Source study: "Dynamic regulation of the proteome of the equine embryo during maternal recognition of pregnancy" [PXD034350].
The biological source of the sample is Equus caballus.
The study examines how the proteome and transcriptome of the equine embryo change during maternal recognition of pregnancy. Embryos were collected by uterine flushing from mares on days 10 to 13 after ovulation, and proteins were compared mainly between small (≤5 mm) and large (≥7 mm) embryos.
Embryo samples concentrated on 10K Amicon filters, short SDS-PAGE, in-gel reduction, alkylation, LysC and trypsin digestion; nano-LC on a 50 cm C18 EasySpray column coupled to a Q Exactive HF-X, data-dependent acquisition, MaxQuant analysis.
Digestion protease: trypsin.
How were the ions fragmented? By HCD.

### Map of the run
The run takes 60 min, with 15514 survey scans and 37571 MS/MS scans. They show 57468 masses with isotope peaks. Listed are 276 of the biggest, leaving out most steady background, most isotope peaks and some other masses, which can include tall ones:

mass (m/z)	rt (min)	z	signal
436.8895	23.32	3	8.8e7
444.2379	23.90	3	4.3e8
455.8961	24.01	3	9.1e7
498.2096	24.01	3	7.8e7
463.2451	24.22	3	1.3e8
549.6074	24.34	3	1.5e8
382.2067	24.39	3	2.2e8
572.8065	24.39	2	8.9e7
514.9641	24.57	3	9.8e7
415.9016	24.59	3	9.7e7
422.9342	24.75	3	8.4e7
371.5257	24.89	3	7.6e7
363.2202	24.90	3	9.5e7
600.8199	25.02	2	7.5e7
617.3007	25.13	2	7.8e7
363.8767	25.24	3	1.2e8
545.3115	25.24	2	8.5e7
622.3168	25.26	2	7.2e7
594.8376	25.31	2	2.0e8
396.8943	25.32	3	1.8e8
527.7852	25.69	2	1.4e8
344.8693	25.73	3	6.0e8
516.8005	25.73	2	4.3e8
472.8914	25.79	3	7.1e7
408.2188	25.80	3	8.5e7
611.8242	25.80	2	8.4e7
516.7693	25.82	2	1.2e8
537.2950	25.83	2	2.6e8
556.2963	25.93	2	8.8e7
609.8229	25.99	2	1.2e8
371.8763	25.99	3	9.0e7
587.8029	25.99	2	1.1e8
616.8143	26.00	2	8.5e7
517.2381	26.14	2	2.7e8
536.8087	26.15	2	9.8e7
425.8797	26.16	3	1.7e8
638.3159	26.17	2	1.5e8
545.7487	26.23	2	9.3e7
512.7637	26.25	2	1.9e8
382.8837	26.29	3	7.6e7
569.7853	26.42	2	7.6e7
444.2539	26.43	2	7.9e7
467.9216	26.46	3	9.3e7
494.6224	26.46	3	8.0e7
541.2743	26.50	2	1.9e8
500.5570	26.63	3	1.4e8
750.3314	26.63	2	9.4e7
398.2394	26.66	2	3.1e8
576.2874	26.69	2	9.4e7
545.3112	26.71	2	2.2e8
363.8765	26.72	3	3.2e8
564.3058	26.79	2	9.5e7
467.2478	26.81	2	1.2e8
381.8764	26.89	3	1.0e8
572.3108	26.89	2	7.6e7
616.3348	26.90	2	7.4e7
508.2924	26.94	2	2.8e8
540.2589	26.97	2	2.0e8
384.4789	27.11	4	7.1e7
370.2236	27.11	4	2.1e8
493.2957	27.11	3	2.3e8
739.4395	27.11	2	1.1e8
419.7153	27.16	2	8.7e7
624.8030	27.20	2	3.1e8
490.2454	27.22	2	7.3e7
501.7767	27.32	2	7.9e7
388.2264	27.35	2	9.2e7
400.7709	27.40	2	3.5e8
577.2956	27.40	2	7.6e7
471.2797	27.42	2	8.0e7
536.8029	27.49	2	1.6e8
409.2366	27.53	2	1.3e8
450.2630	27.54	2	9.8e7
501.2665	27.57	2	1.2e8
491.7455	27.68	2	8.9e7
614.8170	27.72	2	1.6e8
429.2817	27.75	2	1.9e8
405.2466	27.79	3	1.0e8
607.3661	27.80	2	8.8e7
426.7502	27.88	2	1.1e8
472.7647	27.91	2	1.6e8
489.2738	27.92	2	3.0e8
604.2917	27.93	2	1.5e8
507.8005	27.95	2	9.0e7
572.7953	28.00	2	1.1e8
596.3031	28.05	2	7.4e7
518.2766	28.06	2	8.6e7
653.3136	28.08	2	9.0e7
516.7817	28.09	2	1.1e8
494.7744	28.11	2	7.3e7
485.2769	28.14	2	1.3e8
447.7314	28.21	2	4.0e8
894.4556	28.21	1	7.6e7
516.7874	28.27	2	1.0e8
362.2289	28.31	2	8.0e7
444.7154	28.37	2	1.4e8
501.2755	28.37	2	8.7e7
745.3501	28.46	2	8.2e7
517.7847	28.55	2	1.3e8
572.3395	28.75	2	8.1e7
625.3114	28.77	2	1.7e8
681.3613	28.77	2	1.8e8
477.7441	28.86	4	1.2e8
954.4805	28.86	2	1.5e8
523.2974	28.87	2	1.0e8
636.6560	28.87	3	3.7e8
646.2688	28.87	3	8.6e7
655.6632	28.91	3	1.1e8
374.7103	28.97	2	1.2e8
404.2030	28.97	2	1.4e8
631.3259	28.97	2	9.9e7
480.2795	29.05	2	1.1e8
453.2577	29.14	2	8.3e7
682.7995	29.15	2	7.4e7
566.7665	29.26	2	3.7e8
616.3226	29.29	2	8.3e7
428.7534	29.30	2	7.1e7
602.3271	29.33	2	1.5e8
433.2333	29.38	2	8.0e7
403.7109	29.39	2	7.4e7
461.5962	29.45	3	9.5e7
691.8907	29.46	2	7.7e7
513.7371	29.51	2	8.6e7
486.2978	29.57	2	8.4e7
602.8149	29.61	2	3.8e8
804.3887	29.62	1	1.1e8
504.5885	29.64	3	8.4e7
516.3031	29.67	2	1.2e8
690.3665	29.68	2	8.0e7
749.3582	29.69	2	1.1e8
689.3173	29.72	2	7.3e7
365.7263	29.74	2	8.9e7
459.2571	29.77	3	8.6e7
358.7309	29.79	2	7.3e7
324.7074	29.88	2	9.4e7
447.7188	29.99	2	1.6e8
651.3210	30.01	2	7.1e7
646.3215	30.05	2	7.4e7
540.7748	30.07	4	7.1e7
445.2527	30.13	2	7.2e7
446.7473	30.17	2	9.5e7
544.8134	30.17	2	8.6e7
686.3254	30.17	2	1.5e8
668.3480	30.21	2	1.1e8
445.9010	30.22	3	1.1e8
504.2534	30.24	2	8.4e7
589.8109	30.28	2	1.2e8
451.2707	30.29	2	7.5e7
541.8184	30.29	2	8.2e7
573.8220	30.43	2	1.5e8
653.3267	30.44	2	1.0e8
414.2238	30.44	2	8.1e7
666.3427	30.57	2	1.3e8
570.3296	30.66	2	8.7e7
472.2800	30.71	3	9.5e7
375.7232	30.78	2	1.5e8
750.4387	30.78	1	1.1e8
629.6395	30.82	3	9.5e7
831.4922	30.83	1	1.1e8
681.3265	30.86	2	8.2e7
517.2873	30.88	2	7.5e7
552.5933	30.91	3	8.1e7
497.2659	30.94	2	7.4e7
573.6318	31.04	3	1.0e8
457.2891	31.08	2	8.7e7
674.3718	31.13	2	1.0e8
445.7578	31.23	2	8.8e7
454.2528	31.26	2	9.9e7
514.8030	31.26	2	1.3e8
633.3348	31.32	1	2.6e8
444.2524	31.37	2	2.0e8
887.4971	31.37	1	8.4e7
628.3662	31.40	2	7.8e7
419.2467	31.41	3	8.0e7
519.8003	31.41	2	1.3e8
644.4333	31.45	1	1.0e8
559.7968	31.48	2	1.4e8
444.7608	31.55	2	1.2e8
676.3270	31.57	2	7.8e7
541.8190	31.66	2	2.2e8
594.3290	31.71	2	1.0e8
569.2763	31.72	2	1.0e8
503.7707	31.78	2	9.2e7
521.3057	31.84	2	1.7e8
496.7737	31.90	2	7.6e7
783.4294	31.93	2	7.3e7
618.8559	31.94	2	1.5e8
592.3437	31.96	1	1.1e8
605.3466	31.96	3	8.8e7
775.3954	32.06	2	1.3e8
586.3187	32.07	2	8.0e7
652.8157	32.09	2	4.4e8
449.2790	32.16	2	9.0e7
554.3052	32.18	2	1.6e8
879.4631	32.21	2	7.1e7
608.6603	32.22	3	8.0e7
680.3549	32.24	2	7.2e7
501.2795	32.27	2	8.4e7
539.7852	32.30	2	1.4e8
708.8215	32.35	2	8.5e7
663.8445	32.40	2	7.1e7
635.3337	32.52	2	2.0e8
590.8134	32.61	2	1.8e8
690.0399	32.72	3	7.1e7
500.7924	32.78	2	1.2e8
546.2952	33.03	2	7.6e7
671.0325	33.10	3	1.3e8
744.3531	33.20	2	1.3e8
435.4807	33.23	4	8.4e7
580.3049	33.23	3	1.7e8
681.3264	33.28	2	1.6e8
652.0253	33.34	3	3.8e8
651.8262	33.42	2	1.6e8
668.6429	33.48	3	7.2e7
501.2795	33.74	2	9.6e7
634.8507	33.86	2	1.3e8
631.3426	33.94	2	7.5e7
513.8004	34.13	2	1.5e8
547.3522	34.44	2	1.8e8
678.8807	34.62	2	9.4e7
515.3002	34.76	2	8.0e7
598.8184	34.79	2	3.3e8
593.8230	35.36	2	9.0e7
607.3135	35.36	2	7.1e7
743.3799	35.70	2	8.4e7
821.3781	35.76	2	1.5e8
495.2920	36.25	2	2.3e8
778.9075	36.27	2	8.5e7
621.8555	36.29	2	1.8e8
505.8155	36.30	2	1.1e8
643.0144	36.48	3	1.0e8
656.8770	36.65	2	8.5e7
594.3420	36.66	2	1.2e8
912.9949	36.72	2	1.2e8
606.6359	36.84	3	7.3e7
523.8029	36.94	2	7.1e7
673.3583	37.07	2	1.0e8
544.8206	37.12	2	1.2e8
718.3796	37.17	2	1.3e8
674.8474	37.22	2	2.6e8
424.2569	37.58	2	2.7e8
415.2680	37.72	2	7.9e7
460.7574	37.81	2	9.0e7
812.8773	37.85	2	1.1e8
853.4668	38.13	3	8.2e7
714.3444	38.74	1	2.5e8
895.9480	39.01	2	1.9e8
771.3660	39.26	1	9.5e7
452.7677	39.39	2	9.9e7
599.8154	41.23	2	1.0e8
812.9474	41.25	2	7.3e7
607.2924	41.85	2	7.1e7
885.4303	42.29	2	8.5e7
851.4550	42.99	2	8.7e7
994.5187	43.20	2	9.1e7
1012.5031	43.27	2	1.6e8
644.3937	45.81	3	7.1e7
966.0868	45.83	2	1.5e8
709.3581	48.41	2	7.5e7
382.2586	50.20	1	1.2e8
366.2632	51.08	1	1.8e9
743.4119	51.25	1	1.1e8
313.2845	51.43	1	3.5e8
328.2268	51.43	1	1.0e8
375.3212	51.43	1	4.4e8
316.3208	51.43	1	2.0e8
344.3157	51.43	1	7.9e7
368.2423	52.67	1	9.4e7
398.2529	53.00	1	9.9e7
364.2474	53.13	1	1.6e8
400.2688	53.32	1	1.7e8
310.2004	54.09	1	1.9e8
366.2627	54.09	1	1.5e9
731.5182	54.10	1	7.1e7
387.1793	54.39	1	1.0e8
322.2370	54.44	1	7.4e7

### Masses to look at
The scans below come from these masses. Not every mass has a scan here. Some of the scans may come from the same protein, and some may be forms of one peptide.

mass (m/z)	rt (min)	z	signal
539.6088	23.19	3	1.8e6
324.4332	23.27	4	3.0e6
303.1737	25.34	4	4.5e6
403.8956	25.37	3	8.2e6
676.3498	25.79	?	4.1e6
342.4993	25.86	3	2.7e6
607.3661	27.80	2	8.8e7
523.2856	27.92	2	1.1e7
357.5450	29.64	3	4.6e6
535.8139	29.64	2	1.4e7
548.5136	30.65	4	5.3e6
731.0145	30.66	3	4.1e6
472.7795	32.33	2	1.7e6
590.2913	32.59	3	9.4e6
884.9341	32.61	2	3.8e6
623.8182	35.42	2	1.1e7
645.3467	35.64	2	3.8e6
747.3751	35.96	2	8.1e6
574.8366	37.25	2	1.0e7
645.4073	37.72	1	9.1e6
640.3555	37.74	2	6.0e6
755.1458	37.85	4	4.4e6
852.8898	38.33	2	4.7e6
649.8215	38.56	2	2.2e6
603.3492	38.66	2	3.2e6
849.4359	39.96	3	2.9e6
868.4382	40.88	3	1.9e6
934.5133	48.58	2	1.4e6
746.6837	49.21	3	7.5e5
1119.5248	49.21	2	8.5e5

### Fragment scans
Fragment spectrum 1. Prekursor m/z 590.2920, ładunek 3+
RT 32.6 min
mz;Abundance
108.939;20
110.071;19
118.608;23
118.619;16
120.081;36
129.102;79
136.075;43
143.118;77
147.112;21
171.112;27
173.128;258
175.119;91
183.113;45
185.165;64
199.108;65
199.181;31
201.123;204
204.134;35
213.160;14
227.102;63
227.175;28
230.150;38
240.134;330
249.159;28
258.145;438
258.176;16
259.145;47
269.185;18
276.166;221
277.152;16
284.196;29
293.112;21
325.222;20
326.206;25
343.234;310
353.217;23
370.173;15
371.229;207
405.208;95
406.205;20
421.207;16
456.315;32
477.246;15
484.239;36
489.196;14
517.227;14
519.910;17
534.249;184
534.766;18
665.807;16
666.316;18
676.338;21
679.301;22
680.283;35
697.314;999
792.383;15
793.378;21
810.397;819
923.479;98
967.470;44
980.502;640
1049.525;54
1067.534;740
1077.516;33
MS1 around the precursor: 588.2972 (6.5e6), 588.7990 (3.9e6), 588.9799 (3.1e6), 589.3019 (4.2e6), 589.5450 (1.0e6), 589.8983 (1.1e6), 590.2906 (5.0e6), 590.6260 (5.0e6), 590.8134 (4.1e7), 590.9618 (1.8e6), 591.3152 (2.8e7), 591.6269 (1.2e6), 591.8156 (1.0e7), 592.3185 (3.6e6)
Peak annotations: Imm-H = 110.071, Imm-F = 120.081, y1-H2O = 129.102, y1 = 147.112, a2 = 185.165, y2 = 204.134, b2 = 213.160, y4 = 477.246, y9²⁺ = 484.239, y10²⁺ = 534.766, y12²⁺ = 665.807, y6 = 676.338, y9 = 967.470
Leading candidate: VIPEFDTPGHAQSWGK
Confidence in the match: fairly high
Probably co-isolated: ISGLIYEETR, 2+, precursor 590.82. Ions: y1 = 175.119, b2 = 201.123, b3 = 258.145, y2 = 276.166, b4 = 371.229, y3 = 405.208, y4 = 534.249, y5 = 697.314, y6 = 810.397, y7 = 923.479, y8 = 980.502, y9 = 1067.534

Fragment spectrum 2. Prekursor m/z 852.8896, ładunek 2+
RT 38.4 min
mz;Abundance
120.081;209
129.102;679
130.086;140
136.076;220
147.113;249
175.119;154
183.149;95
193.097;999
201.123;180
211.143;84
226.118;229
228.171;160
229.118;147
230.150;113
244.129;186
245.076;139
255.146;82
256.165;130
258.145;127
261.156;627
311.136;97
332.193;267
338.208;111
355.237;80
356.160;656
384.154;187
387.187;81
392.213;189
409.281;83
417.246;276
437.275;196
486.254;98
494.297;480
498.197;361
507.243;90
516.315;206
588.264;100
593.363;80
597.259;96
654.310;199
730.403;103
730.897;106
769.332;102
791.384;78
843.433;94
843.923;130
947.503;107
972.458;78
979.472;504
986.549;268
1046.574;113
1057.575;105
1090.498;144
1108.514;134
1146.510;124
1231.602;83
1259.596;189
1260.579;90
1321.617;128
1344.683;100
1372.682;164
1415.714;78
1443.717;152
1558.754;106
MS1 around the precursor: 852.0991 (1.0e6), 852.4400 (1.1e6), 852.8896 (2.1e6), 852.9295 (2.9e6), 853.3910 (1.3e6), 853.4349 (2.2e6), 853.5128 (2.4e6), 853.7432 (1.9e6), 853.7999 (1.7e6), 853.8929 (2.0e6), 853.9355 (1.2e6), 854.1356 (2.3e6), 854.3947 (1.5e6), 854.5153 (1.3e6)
Peak annotations: Imm-F = 120.081, y1-H2O = 129.102, y1-NH3 = 130.086, Imm-Y = 136.076, y1 = 147.113, a1 = 193.097, a2 = 356.160, b2 = 384.154, y4 = 392.213, b3 = 498.197, y5 = 507.243, PLDFD internal = 588.264, b4 = 597.259, y6 = 654.310, y7 = 769.332, y9 = 979.472, y10-H2O = 1090.498, y10 = 1108.514, y12 = 1321.617
Leading candidate: (+57.02)-YYNVEPLDFDGTSK
Confidence in the match: medium

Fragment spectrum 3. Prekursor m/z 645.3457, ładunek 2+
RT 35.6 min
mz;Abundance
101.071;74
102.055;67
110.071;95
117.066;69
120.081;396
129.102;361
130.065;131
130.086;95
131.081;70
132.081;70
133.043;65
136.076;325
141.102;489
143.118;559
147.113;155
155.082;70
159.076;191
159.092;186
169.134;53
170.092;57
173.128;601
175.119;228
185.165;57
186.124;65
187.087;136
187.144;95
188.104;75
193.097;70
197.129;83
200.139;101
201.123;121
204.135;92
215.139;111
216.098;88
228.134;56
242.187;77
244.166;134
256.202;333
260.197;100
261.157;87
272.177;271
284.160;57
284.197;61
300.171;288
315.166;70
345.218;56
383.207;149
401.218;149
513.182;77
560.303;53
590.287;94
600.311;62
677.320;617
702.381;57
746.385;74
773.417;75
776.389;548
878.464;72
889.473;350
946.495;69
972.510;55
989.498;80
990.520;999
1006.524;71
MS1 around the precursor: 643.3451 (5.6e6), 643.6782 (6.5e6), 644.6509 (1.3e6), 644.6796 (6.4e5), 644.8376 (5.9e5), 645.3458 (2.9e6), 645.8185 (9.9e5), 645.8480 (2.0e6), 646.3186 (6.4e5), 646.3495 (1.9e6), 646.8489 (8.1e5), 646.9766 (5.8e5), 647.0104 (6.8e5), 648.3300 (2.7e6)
Peak annotations: Imm-Q = 101.071, Imm-W = 159.092, y1 = 175.119, a2 = 272.177, b2 = 300.171, b3-H2O = 383.207, b3 = 401.218, y4 = 590.287, y5 = 677.320, y6 = 776.389, y7 = 889.473, y8-H2O = 972.510, y8 = 990.520
Leading candidate: LWTLVSE(+57.02)QTR
Confidence in the match: medium

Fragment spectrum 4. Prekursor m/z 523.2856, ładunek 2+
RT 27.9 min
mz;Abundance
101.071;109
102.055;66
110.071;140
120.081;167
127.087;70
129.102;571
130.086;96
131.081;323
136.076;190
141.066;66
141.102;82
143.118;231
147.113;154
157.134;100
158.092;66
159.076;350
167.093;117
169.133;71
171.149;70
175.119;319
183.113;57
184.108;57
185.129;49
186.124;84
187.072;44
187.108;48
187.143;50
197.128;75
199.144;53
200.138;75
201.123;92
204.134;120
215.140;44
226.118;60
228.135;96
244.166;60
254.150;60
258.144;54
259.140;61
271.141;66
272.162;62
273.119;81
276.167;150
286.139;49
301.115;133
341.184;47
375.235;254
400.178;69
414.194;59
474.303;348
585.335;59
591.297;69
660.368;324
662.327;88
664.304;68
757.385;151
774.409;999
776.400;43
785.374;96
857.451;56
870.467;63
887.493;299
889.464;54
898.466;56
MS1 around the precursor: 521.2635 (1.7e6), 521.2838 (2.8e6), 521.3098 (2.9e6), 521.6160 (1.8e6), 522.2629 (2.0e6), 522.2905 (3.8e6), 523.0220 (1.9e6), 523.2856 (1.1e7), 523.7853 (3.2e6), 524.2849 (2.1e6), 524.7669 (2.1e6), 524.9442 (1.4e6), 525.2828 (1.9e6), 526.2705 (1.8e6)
Peak annotations: Imm-E = 102.055, y1-H2O = 129.102, y1-NH3 = 130.086, a2 = 131.081, b2-H2O = 141.066, y1 = 147.113, b2 = 159.076, a3 = 244.166, b3-H2O = 254.150, b3 = 272.162, y6-NH3 = 757.385, y6 = 774.409, y7-NH3 = 870.467, y7 = 887.493
Leading candidate: SALEVVWNK
Confidence in the match: very low

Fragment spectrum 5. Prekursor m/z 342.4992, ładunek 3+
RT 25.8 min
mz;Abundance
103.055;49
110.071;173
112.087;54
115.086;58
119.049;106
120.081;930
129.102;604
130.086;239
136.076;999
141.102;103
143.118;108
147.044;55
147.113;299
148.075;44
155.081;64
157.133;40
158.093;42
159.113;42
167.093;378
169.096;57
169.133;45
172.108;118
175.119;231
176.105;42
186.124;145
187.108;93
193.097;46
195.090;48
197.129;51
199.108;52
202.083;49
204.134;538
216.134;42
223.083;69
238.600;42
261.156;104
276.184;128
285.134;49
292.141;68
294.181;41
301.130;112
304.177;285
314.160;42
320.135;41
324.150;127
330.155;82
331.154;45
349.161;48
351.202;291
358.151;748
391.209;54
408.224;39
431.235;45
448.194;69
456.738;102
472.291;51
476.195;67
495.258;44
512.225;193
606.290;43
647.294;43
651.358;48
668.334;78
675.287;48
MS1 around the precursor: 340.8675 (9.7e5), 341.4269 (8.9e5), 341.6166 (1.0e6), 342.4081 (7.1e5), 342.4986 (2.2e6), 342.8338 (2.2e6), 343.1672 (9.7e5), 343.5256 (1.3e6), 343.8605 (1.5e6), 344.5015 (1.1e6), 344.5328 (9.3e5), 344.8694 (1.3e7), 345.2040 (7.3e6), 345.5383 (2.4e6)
Peak annotations: Imm-H = 110.071, Imm-F = 120.081, y1-H2O = 129.102, y1-NH3 = 130.086, Imm-Y = 136.076, y1 = 147.113, PG internal = 155.081, y3²⁺ = 176.105, y2-H2O = 186.124, y2-NH3 = 187.108, a1 = 193.097, y2 = 204.134, HPG internal = 292.141, a2 = 330.155, y3 = 351.202, b2 = 358.151, b4 = 512.225, a5 = 647.294, y6 = 668.334, b5 = 675.287
Leading candidate: (+57.02)-YHPGYFGK
Confidence in the match: low
Other candidates: YH(+57.02)PGYFGK, very low
Too few site-determining ions to place the modification firmly.

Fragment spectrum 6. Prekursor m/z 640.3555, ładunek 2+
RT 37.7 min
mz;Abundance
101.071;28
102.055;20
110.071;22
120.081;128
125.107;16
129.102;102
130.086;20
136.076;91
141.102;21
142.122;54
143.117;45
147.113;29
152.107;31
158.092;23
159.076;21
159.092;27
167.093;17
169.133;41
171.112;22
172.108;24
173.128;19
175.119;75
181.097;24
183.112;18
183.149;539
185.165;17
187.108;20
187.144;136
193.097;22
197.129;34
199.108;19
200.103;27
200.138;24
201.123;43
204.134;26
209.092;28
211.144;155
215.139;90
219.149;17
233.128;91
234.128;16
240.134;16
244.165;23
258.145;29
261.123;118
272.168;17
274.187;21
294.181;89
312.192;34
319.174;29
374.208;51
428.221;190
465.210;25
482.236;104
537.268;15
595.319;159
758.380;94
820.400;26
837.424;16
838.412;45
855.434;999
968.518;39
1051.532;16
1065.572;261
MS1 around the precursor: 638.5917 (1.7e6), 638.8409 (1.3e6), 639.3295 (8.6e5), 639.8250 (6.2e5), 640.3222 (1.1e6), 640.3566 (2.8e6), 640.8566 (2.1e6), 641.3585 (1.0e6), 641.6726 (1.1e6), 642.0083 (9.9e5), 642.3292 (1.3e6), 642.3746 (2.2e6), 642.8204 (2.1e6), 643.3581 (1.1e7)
Peak annotations: Imm-Y = 136.076, y1-NH3 = 158.092, TP-CO internal = 171.112, y1 = 175.119, TP-H2O internal = 181.097, PI-CO internal = 183.149, a2 = 187.144, b2-H2O = 197.129, TP internal = 199.108, PI internal = 211.144, b2 = 215.139, PY-CO internal = 233.128, PY internal = 261.123, b3-H2O = 294.181, b3 = 312.192, y3 = 319.174, IPY internal = 374.208, y7²⁺ = 428.221, y4-NH3 = 465.210, y4 = 482.236, PYIY internal = 537.268, y5 = 595.319, y6 = 758.380, y7-H2O = 837.424, y7-NH3 = 838.412, y7 = 855.434, y8 = 968.518, y9 = 1065.572
Leading candidate: LTPIPYIYGSR
Confidence in the match: high

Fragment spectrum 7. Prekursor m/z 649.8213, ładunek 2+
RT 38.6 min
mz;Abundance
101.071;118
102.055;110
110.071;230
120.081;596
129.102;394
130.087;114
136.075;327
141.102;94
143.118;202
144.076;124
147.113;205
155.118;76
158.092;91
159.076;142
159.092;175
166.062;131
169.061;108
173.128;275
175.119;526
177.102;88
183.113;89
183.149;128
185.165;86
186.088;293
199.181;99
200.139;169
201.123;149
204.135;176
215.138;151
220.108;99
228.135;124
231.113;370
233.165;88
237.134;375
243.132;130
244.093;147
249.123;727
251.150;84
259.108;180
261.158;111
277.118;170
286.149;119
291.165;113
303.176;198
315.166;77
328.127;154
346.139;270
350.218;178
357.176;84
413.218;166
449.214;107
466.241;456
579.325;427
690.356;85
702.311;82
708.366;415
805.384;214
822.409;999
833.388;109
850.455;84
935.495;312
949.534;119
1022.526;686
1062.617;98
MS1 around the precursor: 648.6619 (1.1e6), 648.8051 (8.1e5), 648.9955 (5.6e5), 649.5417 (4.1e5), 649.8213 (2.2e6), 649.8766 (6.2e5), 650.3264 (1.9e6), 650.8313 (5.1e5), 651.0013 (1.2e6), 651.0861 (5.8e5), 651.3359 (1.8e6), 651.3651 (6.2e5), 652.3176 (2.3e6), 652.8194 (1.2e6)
Peak annotations: Imm-Q = 101.071, a1 = 102.055, Imm-F = 120.081, Imm-Y = 136.075, y1-NH3 = 158.092, SL-CO internal = 173.128, y1 = 175.119, SL-H2O internal = 183.113, LN-CO internal = 200.139, SL internal = 201.123, EL-CO internal = 215.138, LN internal = 228.135, EL internal = 243.132, NE internal = 244.093, a2 = 249.123, b2-H2O = 259.108, b2 = 277.118, y2-NH3 = 286.149, y2 = 303.176, SLN internal = 315.166, b3-H2O = 346.139, LNE internal = 357.176, y3-NH3 = 449.214, y3 = 466.241, y4 = 579.325, y5-H2O = 690.356, b6-H2O = 702.311, y5 = 708.366, y6-NH3 = 805.384, y6 = 822.409, y7 = 935.495, y8 = 1022.526
Leading candidate: EFSLNELYQR
Confidence in the match: high

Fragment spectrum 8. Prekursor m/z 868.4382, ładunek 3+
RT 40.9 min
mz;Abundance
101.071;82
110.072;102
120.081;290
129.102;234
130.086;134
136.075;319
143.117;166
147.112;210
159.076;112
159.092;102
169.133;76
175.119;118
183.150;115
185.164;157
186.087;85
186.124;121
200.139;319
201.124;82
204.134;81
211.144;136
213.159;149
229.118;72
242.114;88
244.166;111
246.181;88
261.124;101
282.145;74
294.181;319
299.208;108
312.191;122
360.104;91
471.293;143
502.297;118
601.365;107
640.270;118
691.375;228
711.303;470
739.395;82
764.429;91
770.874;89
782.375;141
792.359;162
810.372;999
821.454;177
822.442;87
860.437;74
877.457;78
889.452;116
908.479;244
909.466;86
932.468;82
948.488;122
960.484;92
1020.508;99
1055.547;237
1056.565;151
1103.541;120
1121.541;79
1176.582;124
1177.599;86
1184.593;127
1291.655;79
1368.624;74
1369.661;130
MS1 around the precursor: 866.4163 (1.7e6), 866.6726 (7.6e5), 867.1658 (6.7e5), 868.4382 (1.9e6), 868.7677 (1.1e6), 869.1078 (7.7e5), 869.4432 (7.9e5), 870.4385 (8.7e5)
Peak annotations: Imm-Q = 101.071, Imm-H = 110.072, Imm-F = 120.081, y1-H2O = 129.102, y1-NH3 = 130.086, Imm-Y = 136.075, y1 = 147.112, b1 = 159.076, PL-CO internal = 183.150, GQ internal = 186.087, PL internal = 211.144, y2 = 246.181, PLT-H2O internal = 294.181, PLT internal = 312.191, y4 = 502.297, y5 = 601.365, b5 = 640.270, b6 = 711.303, y6 = 764.429, a7 = 782.375, b7-H2O = 792.359, b7 = 810.372, y7 = 821.454, y8 = 908.479, b9 = 1020.508, y9 = 1055.547, b10-H2O = 1103.541, y10 = 1184.593, b12 = 1291.655, y12 = 1369.661
Leading candidate: (+57.02)-THTQDAVPLTLGQEFSGYVQQVK
Confidence in the match: medium
Other candidates: TH(+57.02)TQDAVPLTLGQEFSGYVQQVK, very low
Too few site-determining ions to place the modification firmly.

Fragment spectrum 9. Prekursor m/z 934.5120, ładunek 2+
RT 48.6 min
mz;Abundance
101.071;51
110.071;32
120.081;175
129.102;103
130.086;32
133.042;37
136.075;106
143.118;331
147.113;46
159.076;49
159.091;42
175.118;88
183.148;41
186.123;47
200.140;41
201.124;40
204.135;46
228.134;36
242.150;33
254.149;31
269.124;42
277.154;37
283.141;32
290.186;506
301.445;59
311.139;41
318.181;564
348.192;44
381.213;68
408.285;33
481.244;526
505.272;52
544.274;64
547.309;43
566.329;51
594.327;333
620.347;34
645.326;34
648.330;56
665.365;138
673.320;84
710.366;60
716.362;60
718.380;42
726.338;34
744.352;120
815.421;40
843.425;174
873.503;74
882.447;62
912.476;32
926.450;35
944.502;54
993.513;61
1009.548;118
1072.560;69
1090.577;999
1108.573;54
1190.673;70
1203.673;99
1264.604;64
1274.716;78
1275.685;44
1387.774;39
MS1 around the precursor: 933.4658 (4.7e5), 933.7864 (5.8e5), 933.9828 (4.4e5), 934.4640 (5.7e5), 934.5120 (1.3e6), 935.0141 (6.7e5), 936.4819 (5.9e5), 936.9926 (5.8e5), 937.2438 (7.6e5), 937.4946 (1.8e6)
Peak annotations: Imm-F = 120.081, y1-H2O = 129.102, y1-NH3 = 130.086, Imm-Y = 136.075, a1 = 143.118, y1 = 147.113, VT internal = 201.124, YL internal = 277.154, FY-CO internal = 283.141, a2 = 290.186, FY internal = 311.139, b2 = 318.181, YLA internal = 348.192, PPSV internal = 381.213, b3 = 481.244, PPSVY internal = 544.274, y5 = 547.309, a4 = 566.329, b4 = 594.327, b5 = 665.365, PPSVYE internal = 673.320, y6 = 710.366, y9 = 993.513, y10-H2O = 1072.560, y10 = 1090.577, y11 = 1203.673, y13 = 1387.774
Leading candidate: (+57.02)-LFYLALPPSVYEAVTK
Confidence in the match: medium

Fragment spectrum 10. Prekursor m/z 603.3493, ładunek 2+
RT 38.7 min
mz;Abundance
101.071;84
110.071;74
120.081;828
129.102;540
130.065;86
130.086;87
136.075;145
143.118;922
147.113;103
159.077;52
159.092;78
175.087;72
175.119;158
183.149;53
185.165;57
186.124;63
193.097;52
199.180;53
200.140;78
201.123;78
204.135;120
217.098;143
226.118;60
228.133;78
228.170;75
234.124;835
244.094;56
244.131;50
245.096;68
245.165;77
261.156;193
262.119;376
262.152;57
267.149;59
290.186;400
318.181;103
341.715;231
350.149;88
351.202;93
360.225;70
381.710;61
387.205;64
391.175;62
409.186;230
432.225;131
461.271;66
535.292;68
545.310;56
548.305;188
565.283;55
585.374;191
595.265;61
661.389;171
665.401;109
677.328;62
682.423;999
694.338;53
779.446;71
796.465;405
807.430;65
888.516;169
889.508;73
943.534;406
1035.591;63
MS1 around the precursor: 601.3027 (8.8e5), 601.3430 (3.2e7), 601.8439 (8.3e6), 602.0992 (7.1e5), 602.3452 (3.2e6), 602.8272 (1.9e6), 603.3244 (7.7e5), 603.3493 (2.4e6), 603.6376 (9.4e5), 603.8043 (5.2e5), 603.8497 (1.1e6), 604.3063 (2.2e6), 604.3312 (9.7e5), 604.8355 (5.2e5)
Peak annotations: Imm-F = 120.081, y1-H2O = 129.102, y1-NH3 = 130.086, a1 = 143.118, y1 = 147.113, y2-NH3 = 244.131, y2 = 261.156, a2 = 290.186, b2 = 318.181, y3 = 360.225, b3 = 432.225, y4 = 461.271, b4 = 545.310, y5 = 548.305, y6 = 661.389, y8 = 888.516, y9 = 1035.591
Leading candidate: (+57.02)-LFNIISTVNK
Confidence in the match: fairly high

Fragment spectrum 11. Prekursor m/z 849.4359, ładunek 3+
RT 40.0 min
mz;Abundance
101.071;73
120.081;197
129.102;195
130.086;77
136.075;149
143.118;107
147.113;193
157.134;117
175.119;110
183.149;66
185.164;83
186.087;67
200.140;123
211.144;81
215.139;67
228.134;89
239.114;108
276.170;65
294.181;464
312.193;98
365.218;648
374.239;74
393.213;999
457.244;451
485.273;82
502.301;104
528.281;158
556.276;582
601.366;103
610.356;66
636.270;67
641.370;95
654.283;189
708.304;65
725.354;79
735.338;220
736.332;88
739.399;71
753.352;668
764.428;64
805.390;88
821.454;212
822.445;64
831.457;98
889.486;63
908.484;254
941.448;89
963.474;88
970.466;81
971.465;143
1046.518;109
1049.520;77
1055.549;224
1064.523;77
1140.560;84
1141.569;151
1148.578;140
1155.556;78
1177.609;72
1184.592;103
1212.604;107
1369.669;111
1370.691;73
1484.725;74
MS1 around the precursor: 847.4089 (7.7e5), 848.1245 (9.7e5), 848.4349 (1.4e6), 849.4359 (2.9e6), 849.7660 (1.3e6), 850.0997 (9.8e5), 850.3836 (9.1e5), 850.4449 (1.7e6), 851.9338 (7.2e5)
Peak annotations: Imm-Q = 101.071, Imm-F = 120.081, y1-H2O = 129.102, y1-NH3 = 130.086, Imm-Y = 136.075, y1 = 147.113, b2 = 239.114, PLT-H2O internal = 294.181, PLT internal = 312.193, y3 = 374.239, y4-NH3 = 485.273, y4 = 502.301, y9²⁺ = 528.281, y5 = 601.366, PLTLGQ internal = 610.356, b6-H2O = 636.270, b6 = 654.283, a7 = 725.354, b7-H2O = 735.338, b7-NH3 = 736.332, b7 = 753.352, y6 = 764.428, y7 = 821.454, y8 = 908.484, b10-H2O = 1046.518, y9 = 1055.549, b10 = 1064.523, b11 = 1177.609, y10 = 1184.592, y12 = 1369.669
Leading candidate: THTQDAVPLTLGQEFSGYVQQVK
Confidence in the match: high

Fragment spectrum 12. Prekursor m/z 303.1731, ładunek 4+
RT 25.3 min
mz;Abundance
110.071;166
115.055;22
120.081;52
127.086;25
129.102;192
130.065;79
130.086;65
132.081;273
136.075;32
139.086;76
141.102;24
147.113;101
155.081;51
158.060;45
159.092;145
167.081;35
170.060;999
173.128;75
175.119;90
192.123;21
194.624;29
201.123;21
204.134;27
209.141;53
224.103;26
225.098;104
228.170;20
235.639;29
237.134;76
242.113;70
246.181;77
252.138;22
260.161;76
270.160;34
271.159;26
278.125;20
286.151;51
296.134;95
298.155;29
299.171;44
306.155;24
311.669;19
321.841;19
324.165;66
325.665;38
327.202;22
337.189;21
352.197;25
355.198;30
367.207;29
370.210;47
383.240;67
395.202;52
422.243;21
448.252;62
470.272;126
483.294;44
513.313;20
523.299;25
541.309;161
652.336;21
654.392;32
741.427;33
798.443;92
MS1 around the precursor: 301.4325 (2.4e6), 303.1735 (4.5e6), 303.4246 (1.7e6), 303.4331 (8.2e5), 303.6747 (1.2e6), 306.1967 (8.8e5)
Peak annotations: Imm-H = 110.071, y1-H2O = 129.102, y1-NH3 = 130.086, y1 = 147.113, Imm-W = 159.092, y3²⁺ = 192.123, PGS-H2O internal = 224.103, y2-H2O = 228.170, y4²⁺ = 235.639, PGS internal = 242.113, y2 = 246.181, y5²⁺ = 271.159, ASH-H2O internal = 278.125, ASH internal = 296.134, b2-NH3 = 298.155, y9³⁺ = 299.171, SHV-H2O internal = 306.155, SHV internal = 324.165, b10³⁺ = 355.198, KPGS internal = 370.210, y3 = 383.240, ASHV internal = 395.202, y9²⁺ = 448.252, y4 = 470.272, y5-H2O = 523.299, y5 = 541.309, y6 = 654.392, y7 = 741.427, y8 = 798.443
Leading candidate: WKPGSLASHVK
Confidence in the match: high

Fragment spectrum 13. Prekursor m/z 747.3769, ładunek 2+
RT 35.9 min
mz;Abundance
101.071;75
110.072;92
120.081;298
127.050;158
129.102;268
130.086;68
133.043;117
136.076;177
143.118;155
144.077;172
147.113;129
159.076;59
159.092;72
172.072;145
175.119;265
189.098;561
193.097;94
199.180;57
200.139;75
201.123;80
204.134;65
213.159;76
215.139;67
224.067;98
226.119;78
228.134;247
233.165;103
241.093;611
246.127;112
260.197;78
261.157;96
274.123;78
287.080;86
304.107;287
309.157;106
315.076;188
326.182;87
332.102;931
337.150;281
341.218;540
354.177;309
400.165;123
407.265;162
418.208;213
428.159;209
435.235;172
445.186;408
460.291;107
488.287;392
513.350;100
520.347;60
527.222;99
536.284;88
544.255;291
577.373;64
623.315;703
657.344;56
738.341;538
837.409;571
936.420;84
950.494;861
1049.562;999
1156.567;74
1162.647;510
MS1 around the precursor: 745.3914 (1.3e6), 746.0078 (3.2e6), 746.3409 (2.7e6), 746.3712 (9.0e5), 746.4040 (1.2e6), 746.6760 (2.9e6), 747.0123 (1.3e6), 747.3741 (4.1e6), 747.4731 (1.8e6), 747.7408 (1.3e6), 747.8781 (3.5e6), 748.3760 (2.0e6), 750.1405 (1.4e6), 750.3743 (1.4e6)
Peak annotations: Imm-C(cam) = 133.043, Imm-Y = 136.076, a1 = 144.077, b1 = 172.072, y1 = 175.119, IV internal = 213.159, C(+57.02)I-CO internal = 246.127, C(+57.02)I internal = 274.123, a2 = 304.107, b2-NH3 = 315.076, b2 = 332.102, y3-NH3 = 418.208, b3-NH3 = 428.159, y3 = 435.235, b3 = 445.186, y4 = 536.284, b4 = 544.255, y5 = 623.315, b5 = 657.344, y6 = 738.341, y7 = 837.409, y8 = 950.494, y9 = 1049.562, b10 = 1156.567, y10 = 1162.647
Leading candidate: (+57.02)-NC(+57.02)IVLVDSTPYR
Confidence in the match: medium

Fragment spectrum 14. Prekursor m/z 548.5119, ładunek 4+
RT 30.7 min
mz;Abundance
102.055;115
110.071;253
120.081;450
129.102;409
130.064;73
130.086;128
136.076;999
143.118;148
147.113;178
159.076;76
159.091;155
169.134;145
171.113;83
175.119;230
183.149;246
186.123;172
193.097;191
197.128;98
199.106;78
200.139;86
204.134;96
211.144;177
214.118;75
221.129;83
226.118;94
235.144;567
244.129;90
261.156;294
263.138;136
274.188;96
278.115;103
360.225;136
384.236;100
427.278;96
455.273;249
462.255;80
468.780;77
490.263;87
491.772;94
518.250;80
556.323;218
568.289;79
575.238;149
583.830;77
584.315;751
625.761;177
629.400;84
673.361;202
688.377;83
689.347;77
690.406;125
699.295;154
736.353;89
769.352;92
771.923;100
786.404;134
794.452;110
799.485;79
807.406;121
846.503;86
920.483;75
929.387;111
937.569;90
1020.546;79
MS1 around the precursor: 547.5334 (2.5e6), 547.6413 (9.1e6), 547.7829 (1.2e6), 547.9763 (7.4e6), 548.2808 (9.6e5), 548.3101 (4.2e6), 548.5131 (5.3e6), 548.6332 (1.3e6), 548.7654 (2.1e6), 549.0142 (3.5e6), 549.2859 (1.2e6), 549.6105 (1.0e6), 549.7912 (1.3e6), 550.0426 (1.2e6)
Peak annotations: Imm-E = 102.055, Imm-H = 110.071, Imm-F = 120.081, Imm-Y = 136.076, y2 = 274.188, b4 = 384.236, a5 = 427.278, b5 = 455.273, b9-H2O²⁺ = 462.255, y4 = 518.250, y9²⁺ = 575.238, b6 = 584.315, y10²⁺ = 625.761, y11²⁺ = 699.295, y6 = 769.352, b8 = 794.452, y7 = 929.387
Leading candidate: RGVAAEPLFTGYC(+57.02)NHEDRV
Confidence in the match: high

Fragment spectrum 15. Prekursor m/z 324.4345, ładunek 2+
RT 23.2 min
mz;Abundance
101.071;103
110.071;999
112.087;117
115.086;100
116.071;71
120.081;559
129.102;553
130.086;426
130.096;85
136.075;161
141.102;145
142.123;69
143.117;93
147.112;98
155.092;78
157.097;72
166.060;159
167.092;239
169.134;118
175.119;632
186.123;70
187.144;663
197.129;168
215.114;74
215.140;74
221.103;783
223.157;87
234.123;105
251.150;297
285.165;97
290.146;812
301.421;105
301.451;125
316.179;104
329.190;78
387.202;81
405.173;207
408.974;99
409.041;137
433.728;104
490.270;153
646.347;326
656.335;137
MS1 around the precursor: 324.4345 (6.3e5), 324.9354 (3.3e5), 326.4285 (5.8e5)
Peak annotations: no ion series assigned
Leading candidate: unidentified

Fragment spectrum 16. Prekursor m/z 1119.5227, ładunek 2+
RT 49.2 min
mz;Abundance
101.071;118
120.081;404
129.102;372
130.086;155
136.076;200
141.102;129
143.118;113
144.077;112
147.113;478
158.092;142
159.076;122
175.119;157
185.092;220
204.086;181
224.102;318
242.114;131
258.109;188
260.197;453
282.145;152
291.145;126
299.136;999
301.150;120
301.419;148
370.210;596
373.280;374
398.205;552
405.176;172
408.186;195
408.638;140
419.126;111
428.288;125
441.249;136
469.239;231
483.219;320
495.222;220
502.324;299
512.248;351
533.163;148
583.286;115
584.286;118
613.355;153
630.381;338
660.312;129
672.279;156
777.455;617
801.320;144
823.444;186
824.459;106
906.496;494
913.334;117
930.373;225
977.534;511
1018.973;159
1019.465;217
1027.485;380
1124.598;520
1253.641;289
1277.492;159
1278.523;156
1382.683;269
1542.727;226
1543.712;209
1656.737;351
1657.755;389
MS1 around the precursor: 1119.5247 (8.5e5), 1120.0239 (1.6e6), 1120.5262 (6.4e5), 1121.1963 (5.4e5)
Peak annotations: Imm-Q = 101.071, Imm-F = 120.081, y1-H2O = 129.102, y1-NH3 = 130.086, y1 = 147.113, b2 = 185.092, PSG-H2O internal = 224.102, PSG internal = 242.114, QE internal = 258.109, y2 = 260.197, b3 = 282.145, PSGG internal = 299.136, SGGV internal = 301.150, y3 = 373.280, PSGGV internal = 398.205, EFQ internal = 405.176, b5-H2O = 408.186, C(+57.02)EE internal = 419.126, b6 = 483.219, FAEF internal = 495.222, y4 = 502.324, PSGGVN internal = 512.248, NC(+57.02)EE internal = 533.163, y5-NH3 = 613.355, y5 = 630.381, y6 = 777.455, y7 = 906.496, y8 = 977.534, y18-NH3²⁺ = 1018.973, y18²⁺ = 1027.485, y9 = 1124.598, y10 = 1253.641, y11 = 1382.683, y12 = 1542.727
Leading candidate: (+42.01)-AAPSGGVNC(+57.02)EEFAEFQELLK
Confidence in the match: high

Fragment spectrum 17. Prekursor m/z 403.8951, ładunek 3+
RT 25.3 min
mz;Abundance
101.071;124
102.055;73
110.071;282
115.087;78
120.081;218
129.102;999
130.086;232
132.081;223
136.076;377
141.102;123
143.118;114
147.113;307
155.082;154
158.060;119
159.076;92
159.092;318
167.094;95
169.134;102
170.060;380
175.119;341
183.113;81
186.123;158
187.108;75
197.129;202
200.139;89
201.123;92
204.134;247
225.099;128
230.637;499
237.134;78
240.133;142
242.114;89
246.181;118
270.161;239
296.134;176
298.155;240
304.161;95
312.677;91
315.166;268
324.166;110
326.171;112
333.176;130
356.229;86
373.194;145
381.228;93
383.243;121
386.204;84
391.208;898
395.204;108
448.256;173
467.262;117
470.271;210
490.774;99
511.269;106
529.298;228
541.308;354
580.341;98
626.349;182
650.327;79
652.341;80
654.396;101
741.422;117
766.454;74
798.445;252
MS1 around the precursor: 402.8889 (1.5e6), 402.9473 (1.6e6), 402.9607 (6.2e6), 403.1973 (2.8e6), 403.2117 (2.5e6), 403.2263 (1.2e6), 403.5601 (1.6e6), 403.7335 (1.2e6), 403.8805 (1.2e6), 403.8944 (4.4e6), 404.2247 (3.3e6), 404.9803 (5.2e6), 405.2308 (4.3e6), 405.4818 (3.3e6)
Same neutral mass as scan 12, at another charge and at about the same time. Shared peaks include that scan's y2, y3, y4, y5, y6, y7, y8 and y9²⁺.
Peak annotations: Imm-H = 110.071, y1-H2O = 129.102, y1-NH3 = 130.086, y1 = 147.113, Imm-W = 159.092, PGS internal = 242.114, y2 = 246.181, ASH internal = 296.134, b2-NH3 = 298.155, SHV internal = 324.166, y3 = 383.243, b3-NH3 = 395.204, y9²⁺ = 448.256, y4 = 470.271, y5 = 541.308, b6-NH3 = 652.341, y6 = 654.396, y7 = 741.422, y8 = 798.445
Leading candidate: WKPGSLASHVK
Confidence in the match: high

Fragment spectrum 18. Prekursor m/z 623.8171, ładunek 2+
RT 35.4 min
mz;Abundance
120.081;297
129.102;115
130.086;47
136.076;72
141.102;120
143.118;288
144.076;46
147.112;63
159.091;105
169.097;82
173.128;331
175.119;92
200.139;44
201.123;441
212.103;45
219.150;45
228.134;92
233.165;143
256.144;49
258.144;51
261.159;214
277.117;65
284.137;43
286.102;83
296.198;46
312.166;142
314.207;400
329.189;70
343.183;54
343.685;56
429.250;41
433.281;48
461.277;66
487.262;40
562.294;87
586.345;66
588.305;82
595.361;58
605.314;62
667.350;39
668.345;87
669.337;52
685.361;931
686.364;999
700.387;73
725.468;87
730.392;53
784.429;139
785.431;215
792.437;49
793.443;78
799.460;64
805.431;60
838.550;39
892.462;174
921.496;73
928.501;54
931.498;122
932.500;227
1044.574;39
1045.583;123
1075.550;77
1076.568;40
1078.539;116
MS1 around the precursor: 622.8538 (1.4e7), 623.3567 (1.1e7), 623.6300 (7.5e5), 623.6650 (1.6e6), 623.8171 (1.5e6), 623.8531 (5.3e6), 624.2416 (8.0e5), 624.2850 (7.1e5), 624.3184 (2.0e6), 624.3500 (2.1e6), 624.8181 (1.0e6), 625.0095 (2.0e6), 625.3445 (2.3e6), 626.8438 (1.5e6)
Peak annotations: y1-H2O = 129.102, y1-NH3 = 130.086, a2 = 141.102, y1 = 147.112, Imm-W = 159.091, b2 = 169.097, y2-H2O = 258.144, y10²⁺ = 588.305, y5 = 605.314, y6-H2O = 700.387, y7 = 805.431, y8 = 892.462, y9 = 1078.539
Leading candidate: APWSSLSIEEK
Confidence in the match: fairly high

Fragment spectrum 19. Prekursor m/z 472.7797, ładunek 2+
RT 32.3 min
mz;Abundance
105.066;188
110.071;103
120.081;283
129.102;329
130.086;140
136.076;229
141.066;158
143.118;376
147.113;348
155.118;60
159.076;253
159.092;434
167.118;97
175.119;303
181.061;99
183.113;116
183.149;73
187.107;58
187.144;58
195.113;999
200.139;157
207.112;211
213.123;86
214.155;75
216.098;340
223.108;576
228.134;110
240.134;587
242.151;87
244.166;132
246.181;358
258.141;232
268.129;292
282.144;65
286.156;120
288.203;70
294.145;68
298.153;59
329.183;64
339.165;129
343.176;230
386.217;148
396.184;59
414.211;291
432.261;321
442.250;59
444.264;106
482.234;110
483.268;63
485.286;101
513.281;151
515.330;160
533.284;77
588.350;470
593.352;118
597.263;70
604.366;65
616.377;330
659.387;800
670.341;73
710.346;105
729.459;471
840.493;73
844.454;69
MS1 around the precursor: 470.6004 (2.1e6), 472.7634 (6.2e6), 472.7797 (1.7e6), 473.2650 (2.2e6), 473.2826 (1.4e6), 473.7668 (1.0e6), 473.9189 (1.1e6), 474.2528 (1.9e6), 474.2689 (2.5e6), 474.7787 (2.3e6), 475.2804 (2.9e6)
Peak annotations: y1 = 175.119, b2 = 216.098, y2 = 288.203, b3 = 329.183, y4 = 515.330, y5 = 616.377, y6 = 729.459, y7-NH3 = 840.493
Leading candidate: SQLTNLIR
Confidence in the match: medium

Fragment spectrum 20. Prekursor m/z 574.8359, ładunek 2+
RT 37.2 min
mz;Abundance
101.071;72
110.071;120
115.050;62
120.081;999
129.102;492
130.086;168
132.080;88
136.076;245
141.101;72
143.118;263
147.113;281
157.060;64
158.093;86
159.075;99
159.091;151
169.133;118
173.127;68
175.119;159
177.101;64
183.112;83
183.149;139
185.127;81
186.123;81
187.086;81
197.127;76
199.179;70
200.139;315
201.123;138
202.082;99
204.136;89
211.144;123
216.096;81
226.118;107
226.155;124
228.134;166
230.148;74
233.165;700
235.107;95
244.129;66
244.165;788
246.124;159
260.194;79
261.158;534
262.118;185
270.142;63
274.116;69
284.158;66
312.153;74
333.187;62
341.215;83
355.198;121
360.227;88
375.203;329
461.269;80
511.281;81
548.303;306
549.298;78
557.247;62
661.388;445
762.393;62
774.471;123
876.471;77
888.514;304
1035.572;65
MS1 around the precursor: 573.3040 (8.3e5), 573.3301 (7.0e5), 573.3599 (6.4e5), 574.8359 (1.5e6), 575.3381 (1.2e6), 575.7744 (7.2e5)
Against scan 10, this peptide measures about 57.03 Da lighter. Recurring here: scan 10's y1, y3, y4, y5, y6 and y9. Moved by the same mass: that scan's b2 to 261.158, b3 to 375.203.
Peak annotations: Imm-F = 120.081, y1-H2O = 129.102, y1-NH3 = 130.086, y1 = 147.113, IS-CO internal = 173.127, IS-H2O internal = 183.112, NI-CO internal = 200.139, IS internal = 201.123, NI internal = 228.134, a2 = 233.165, y2-NH3 = 244.129, b2 = 261.158, FN internal = 262.118, NII internal = 341.215, y3 = 360.227, b3 = 375.203, y4 = 461.269, y5 = 548.303, y6 = 661.388, y7 = 774.471, b8 = 888.514, y9 = 1035.572
Leading candidate: LFNIISTVNK
Confidence in the match: high

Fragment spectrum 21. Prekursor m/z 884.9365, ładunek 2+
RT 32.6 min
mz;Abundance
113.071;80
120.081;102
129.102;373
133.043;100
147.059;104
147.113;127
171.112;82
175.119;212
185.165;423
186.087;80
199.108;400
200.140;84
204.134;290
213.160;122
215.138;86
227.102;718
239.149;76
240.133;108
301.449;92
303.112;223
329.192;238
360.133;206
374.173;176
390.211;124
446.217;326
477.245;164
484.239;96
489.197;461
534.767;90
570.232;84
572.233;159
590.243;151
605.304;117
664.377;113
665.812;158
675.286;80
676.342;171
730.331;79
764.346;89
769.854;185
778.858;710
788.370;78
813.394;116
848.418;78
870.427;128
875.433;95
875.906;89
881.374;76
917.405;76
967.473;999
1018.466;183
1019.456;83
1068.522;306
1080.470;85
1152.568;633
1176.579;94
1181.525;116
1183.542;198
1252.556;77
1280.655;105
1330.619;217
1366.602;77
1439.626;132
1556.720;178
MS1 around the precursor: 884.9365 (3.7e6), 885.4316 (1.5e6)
Same neutral mass as scan 1, at another charge and at about the same time. Shared peaks include scan 1's y1, y2, y4, y6, y9, y9²⁺, y10²⁺ and y12²⁺.
Peak annotations: Imm-F = 120.081, y1-H2O = 129.102, y1 = 147.113, TP-CO internal = 171.112, a2 = 185.165, TP internal = 199.108, y2 = 204.134, b2 = 213.160, PE internal = 227.102, PEF internal = 374.173, y3 = 390.211, y4 = 477.245, y9²⁺ = 484.239, PEFD internal = 489.197, y10²⁺ = 534.767, PEFDT internal = 590.243, y5 = 605.304, y12²⁺ = 665.812, y6 = 676.342, y13²⁺ = 730.331, y14-H2O²⁺ = 769.854, y14²⁺ = 778.858, y7 = 813.394, y8 = 870.427, y9 = 967.473, y10 = 1068.522, y11 = 1183.542, y12 = 1330.619, y14 = 1556.720
Leading candidate: VIPEFDTPGHAQSWGK
Confidence in the match: high

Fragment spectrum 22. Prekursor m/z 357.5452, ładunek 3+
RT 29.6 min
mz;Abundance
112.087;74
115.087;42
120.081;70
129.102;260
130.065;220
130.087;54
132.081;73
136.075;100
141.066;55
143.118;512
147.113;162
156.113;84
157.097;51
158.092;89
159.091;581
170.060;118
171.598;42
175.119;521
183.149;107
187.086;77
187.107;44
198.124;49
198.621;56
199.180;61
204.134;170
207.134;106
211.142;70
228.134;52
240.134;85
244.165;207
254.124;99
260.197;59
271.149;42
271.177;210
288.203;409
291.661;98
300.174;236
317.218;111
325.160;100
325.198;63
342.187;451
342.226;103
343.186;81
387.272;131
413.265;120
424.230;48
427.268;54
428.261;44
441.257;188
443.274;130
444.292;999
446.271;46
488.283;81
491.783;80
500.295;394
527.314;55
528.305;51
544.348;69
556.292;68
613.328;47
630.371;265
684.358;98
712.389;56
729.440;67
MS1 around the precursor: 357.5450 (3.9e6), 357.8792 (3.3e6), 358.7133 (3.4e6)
Peak annotations: Imm-R-NH3 = 112.087, GV-CO internal = 129.102, GV internal = 157.097, a2 = 158.092, Imm-W = 159.091, b3²⁺ = 171.598, y1 = 175.119, NR internal = 271.149, y2-NH3 = 271.177, y2 = 288.203, b3-NH3 = 325.160, b3 = 342.187, y3 = 387.272, a4 = 413.265, b4-NH3 = 424.230, y4-NH3 = 427.268, b4 = 441.257, y7²⁺ = 443.274, y4 = 444.292, y8-NH3²⁺ = 491.783, y8²⁺ = 500.295, y5 = 630.371, b6 = 684.358, y6 = 729.440
Leading candidate: ANRVWGVLR
Confidence in the match: high

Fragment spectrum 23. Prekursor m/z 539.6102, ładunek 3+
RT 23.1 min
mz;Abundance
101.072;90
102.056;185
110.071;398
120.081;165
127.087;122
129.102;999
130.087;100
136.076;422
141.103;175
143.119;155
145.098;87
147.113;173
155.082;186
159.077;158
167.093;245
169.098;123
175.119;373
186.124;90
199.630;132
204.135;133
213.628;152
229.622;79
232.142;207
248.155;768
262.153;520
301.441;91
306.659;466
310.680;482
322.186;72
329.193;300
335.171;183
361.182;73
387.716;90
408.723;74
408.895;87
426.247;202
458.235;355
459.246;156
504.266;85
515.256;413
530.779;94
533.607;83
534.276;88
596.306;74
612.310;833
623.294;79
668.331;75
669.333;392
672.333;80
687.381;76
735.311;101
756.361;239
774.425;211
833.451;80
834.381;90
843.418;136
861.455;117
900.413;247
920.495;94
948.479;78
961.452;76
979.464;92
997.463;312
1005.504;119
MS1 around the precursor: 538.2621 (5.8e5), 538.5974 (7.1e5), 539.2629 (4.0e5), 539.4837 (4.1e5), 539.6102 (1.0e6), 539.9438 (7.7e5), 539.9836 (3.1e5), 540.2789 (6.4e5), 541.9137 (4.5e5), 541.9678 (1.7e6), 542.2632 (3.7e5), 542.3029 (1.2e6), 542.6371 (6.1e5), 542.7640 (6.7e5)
Peak annotations: Imm-E = 102.056, a2 = 145.098, b2-H2O = 155.082, y1 = 175.119, b4²⁺ = 213.628, y4²⁺ = 229.622, y2 = 232.142, b5²⁺ = 262.153, y6²⁺ = 306.659, b6²⁺ = 310.680, b3 = 329.193, y7²⁺ = 335.171, y3 = 361.182, b8²⁺ = 387.716, b4 = 426.247, y4 = 458.235, y5 = 515.256, precursor-H2O³⁺ = 533.607, y6 = 612.310, y7 = 669.333, y8 = 756.361, b8 = 774.425, b9 = 861.455, y10 = 900.413, a10 = 920.495, b10 = 948.479, y11-H2O = 979.464, y11 = 997.463, b11 = 1005.504
Leading candidate: TARPPPPGSSGPGPEGR
Confidence in the match: high

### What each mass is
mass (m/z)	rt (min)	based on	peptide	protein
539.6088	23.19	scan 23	TARPPPPGSSGPGPEGR	SCO1
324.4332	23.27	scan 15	unknown	-
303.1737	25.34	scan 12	WKPGSLASHVK	CDK1
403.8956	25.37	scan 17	WKPGSLASHVK	CDK1
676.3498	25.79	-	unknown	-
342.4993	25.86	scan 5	(+57.02)-YHPGYFGK (only a guess)	RPL27A, if the peptide is right
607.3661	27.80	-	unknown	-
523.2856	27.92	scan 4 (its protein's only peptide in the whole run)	SALEVVWNK (only a guess)	UNC13C, if the peptide is right (rests on one peptide)
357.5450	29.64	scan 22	ANRVWGVLR	HEXB
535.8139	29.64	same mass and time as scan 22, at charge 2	ANRVWGVLR	HEXB
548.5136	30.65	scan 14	RGVAAEPLFTGYC(+57.02)NHEDRV	HEXB
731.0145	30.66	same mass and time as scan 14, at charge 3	RGVAAEPLFTGYC(+57.02)NHEDRV	HEXB
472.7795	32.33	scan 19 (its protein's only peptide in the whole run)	SQLTNLIR (uncertain)	Immediate early response 3-interacting protein 1 (F6R9B2), if the peptide is right (rests on one peptide)
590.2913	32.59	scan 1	VIPEFDTPGHAQSWGK	HEXB
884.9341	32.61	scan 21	VIPEFDTPGHAQSWGK	HEXB
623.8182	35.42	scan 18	APWSSLSIEEK	COX4I1
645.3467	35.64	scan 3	LWTLVSE(+57.02)QTR (uncertain)	RPL27A, if the peptide is right
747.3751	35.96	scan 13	(+57.02)-NC(+57.02)IVLVDSTPYR (uncertain)	RPS8, if the peptide is right
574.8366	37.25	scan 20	LFNIISTVNK	HEXB
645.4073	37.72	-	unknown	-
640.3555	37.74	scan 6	LTPIPYIYGSR	G6PD
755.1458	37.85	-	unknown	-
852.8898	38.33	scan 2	(+57.02)-YYNVEPLDFDGTSK (uncertain)	HEXB, if the peptide is right
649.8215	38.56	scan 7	EFSLNELYQR	TMX2
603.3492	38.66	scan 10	(+57.02)-LFNIISTVNK	HEXB
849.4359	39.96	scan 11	THTQDAVPLTLGQEFSGYVQQVK	Fumarate hydratase, mitochondrial (A0A9L0TAV2)
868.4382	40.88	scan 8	(+57.02)-THTQDAVPLTLGQEFSGYVQQVK (site uncertain)	Fumarate hydratase, mitochondrial (A0A9L0TAV2)
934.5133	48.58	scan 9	(+57.02)-LFYLALPPSVYEAVTK (uncertain)	G6PD, if the peptide is right
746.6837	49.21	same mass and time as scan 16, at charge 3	(+42.01)-AAPSGGVNC(+57.02)EEFAEFQELLK	MIX23
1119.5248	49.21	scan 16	(+42.01)-AAPSGGVNC(+57.02)EEFAEFQELLK	MIX23

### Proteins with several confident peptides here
- Scans 1, 10, 14, 20, 21 and 22: 4 peptides of Beta-hexosaminidase (HEXB, F6VE62). These scans cover residues 143-151, 266-281, 372-381 and 520-538 of its 538 residues. Scan 2 may belong here too.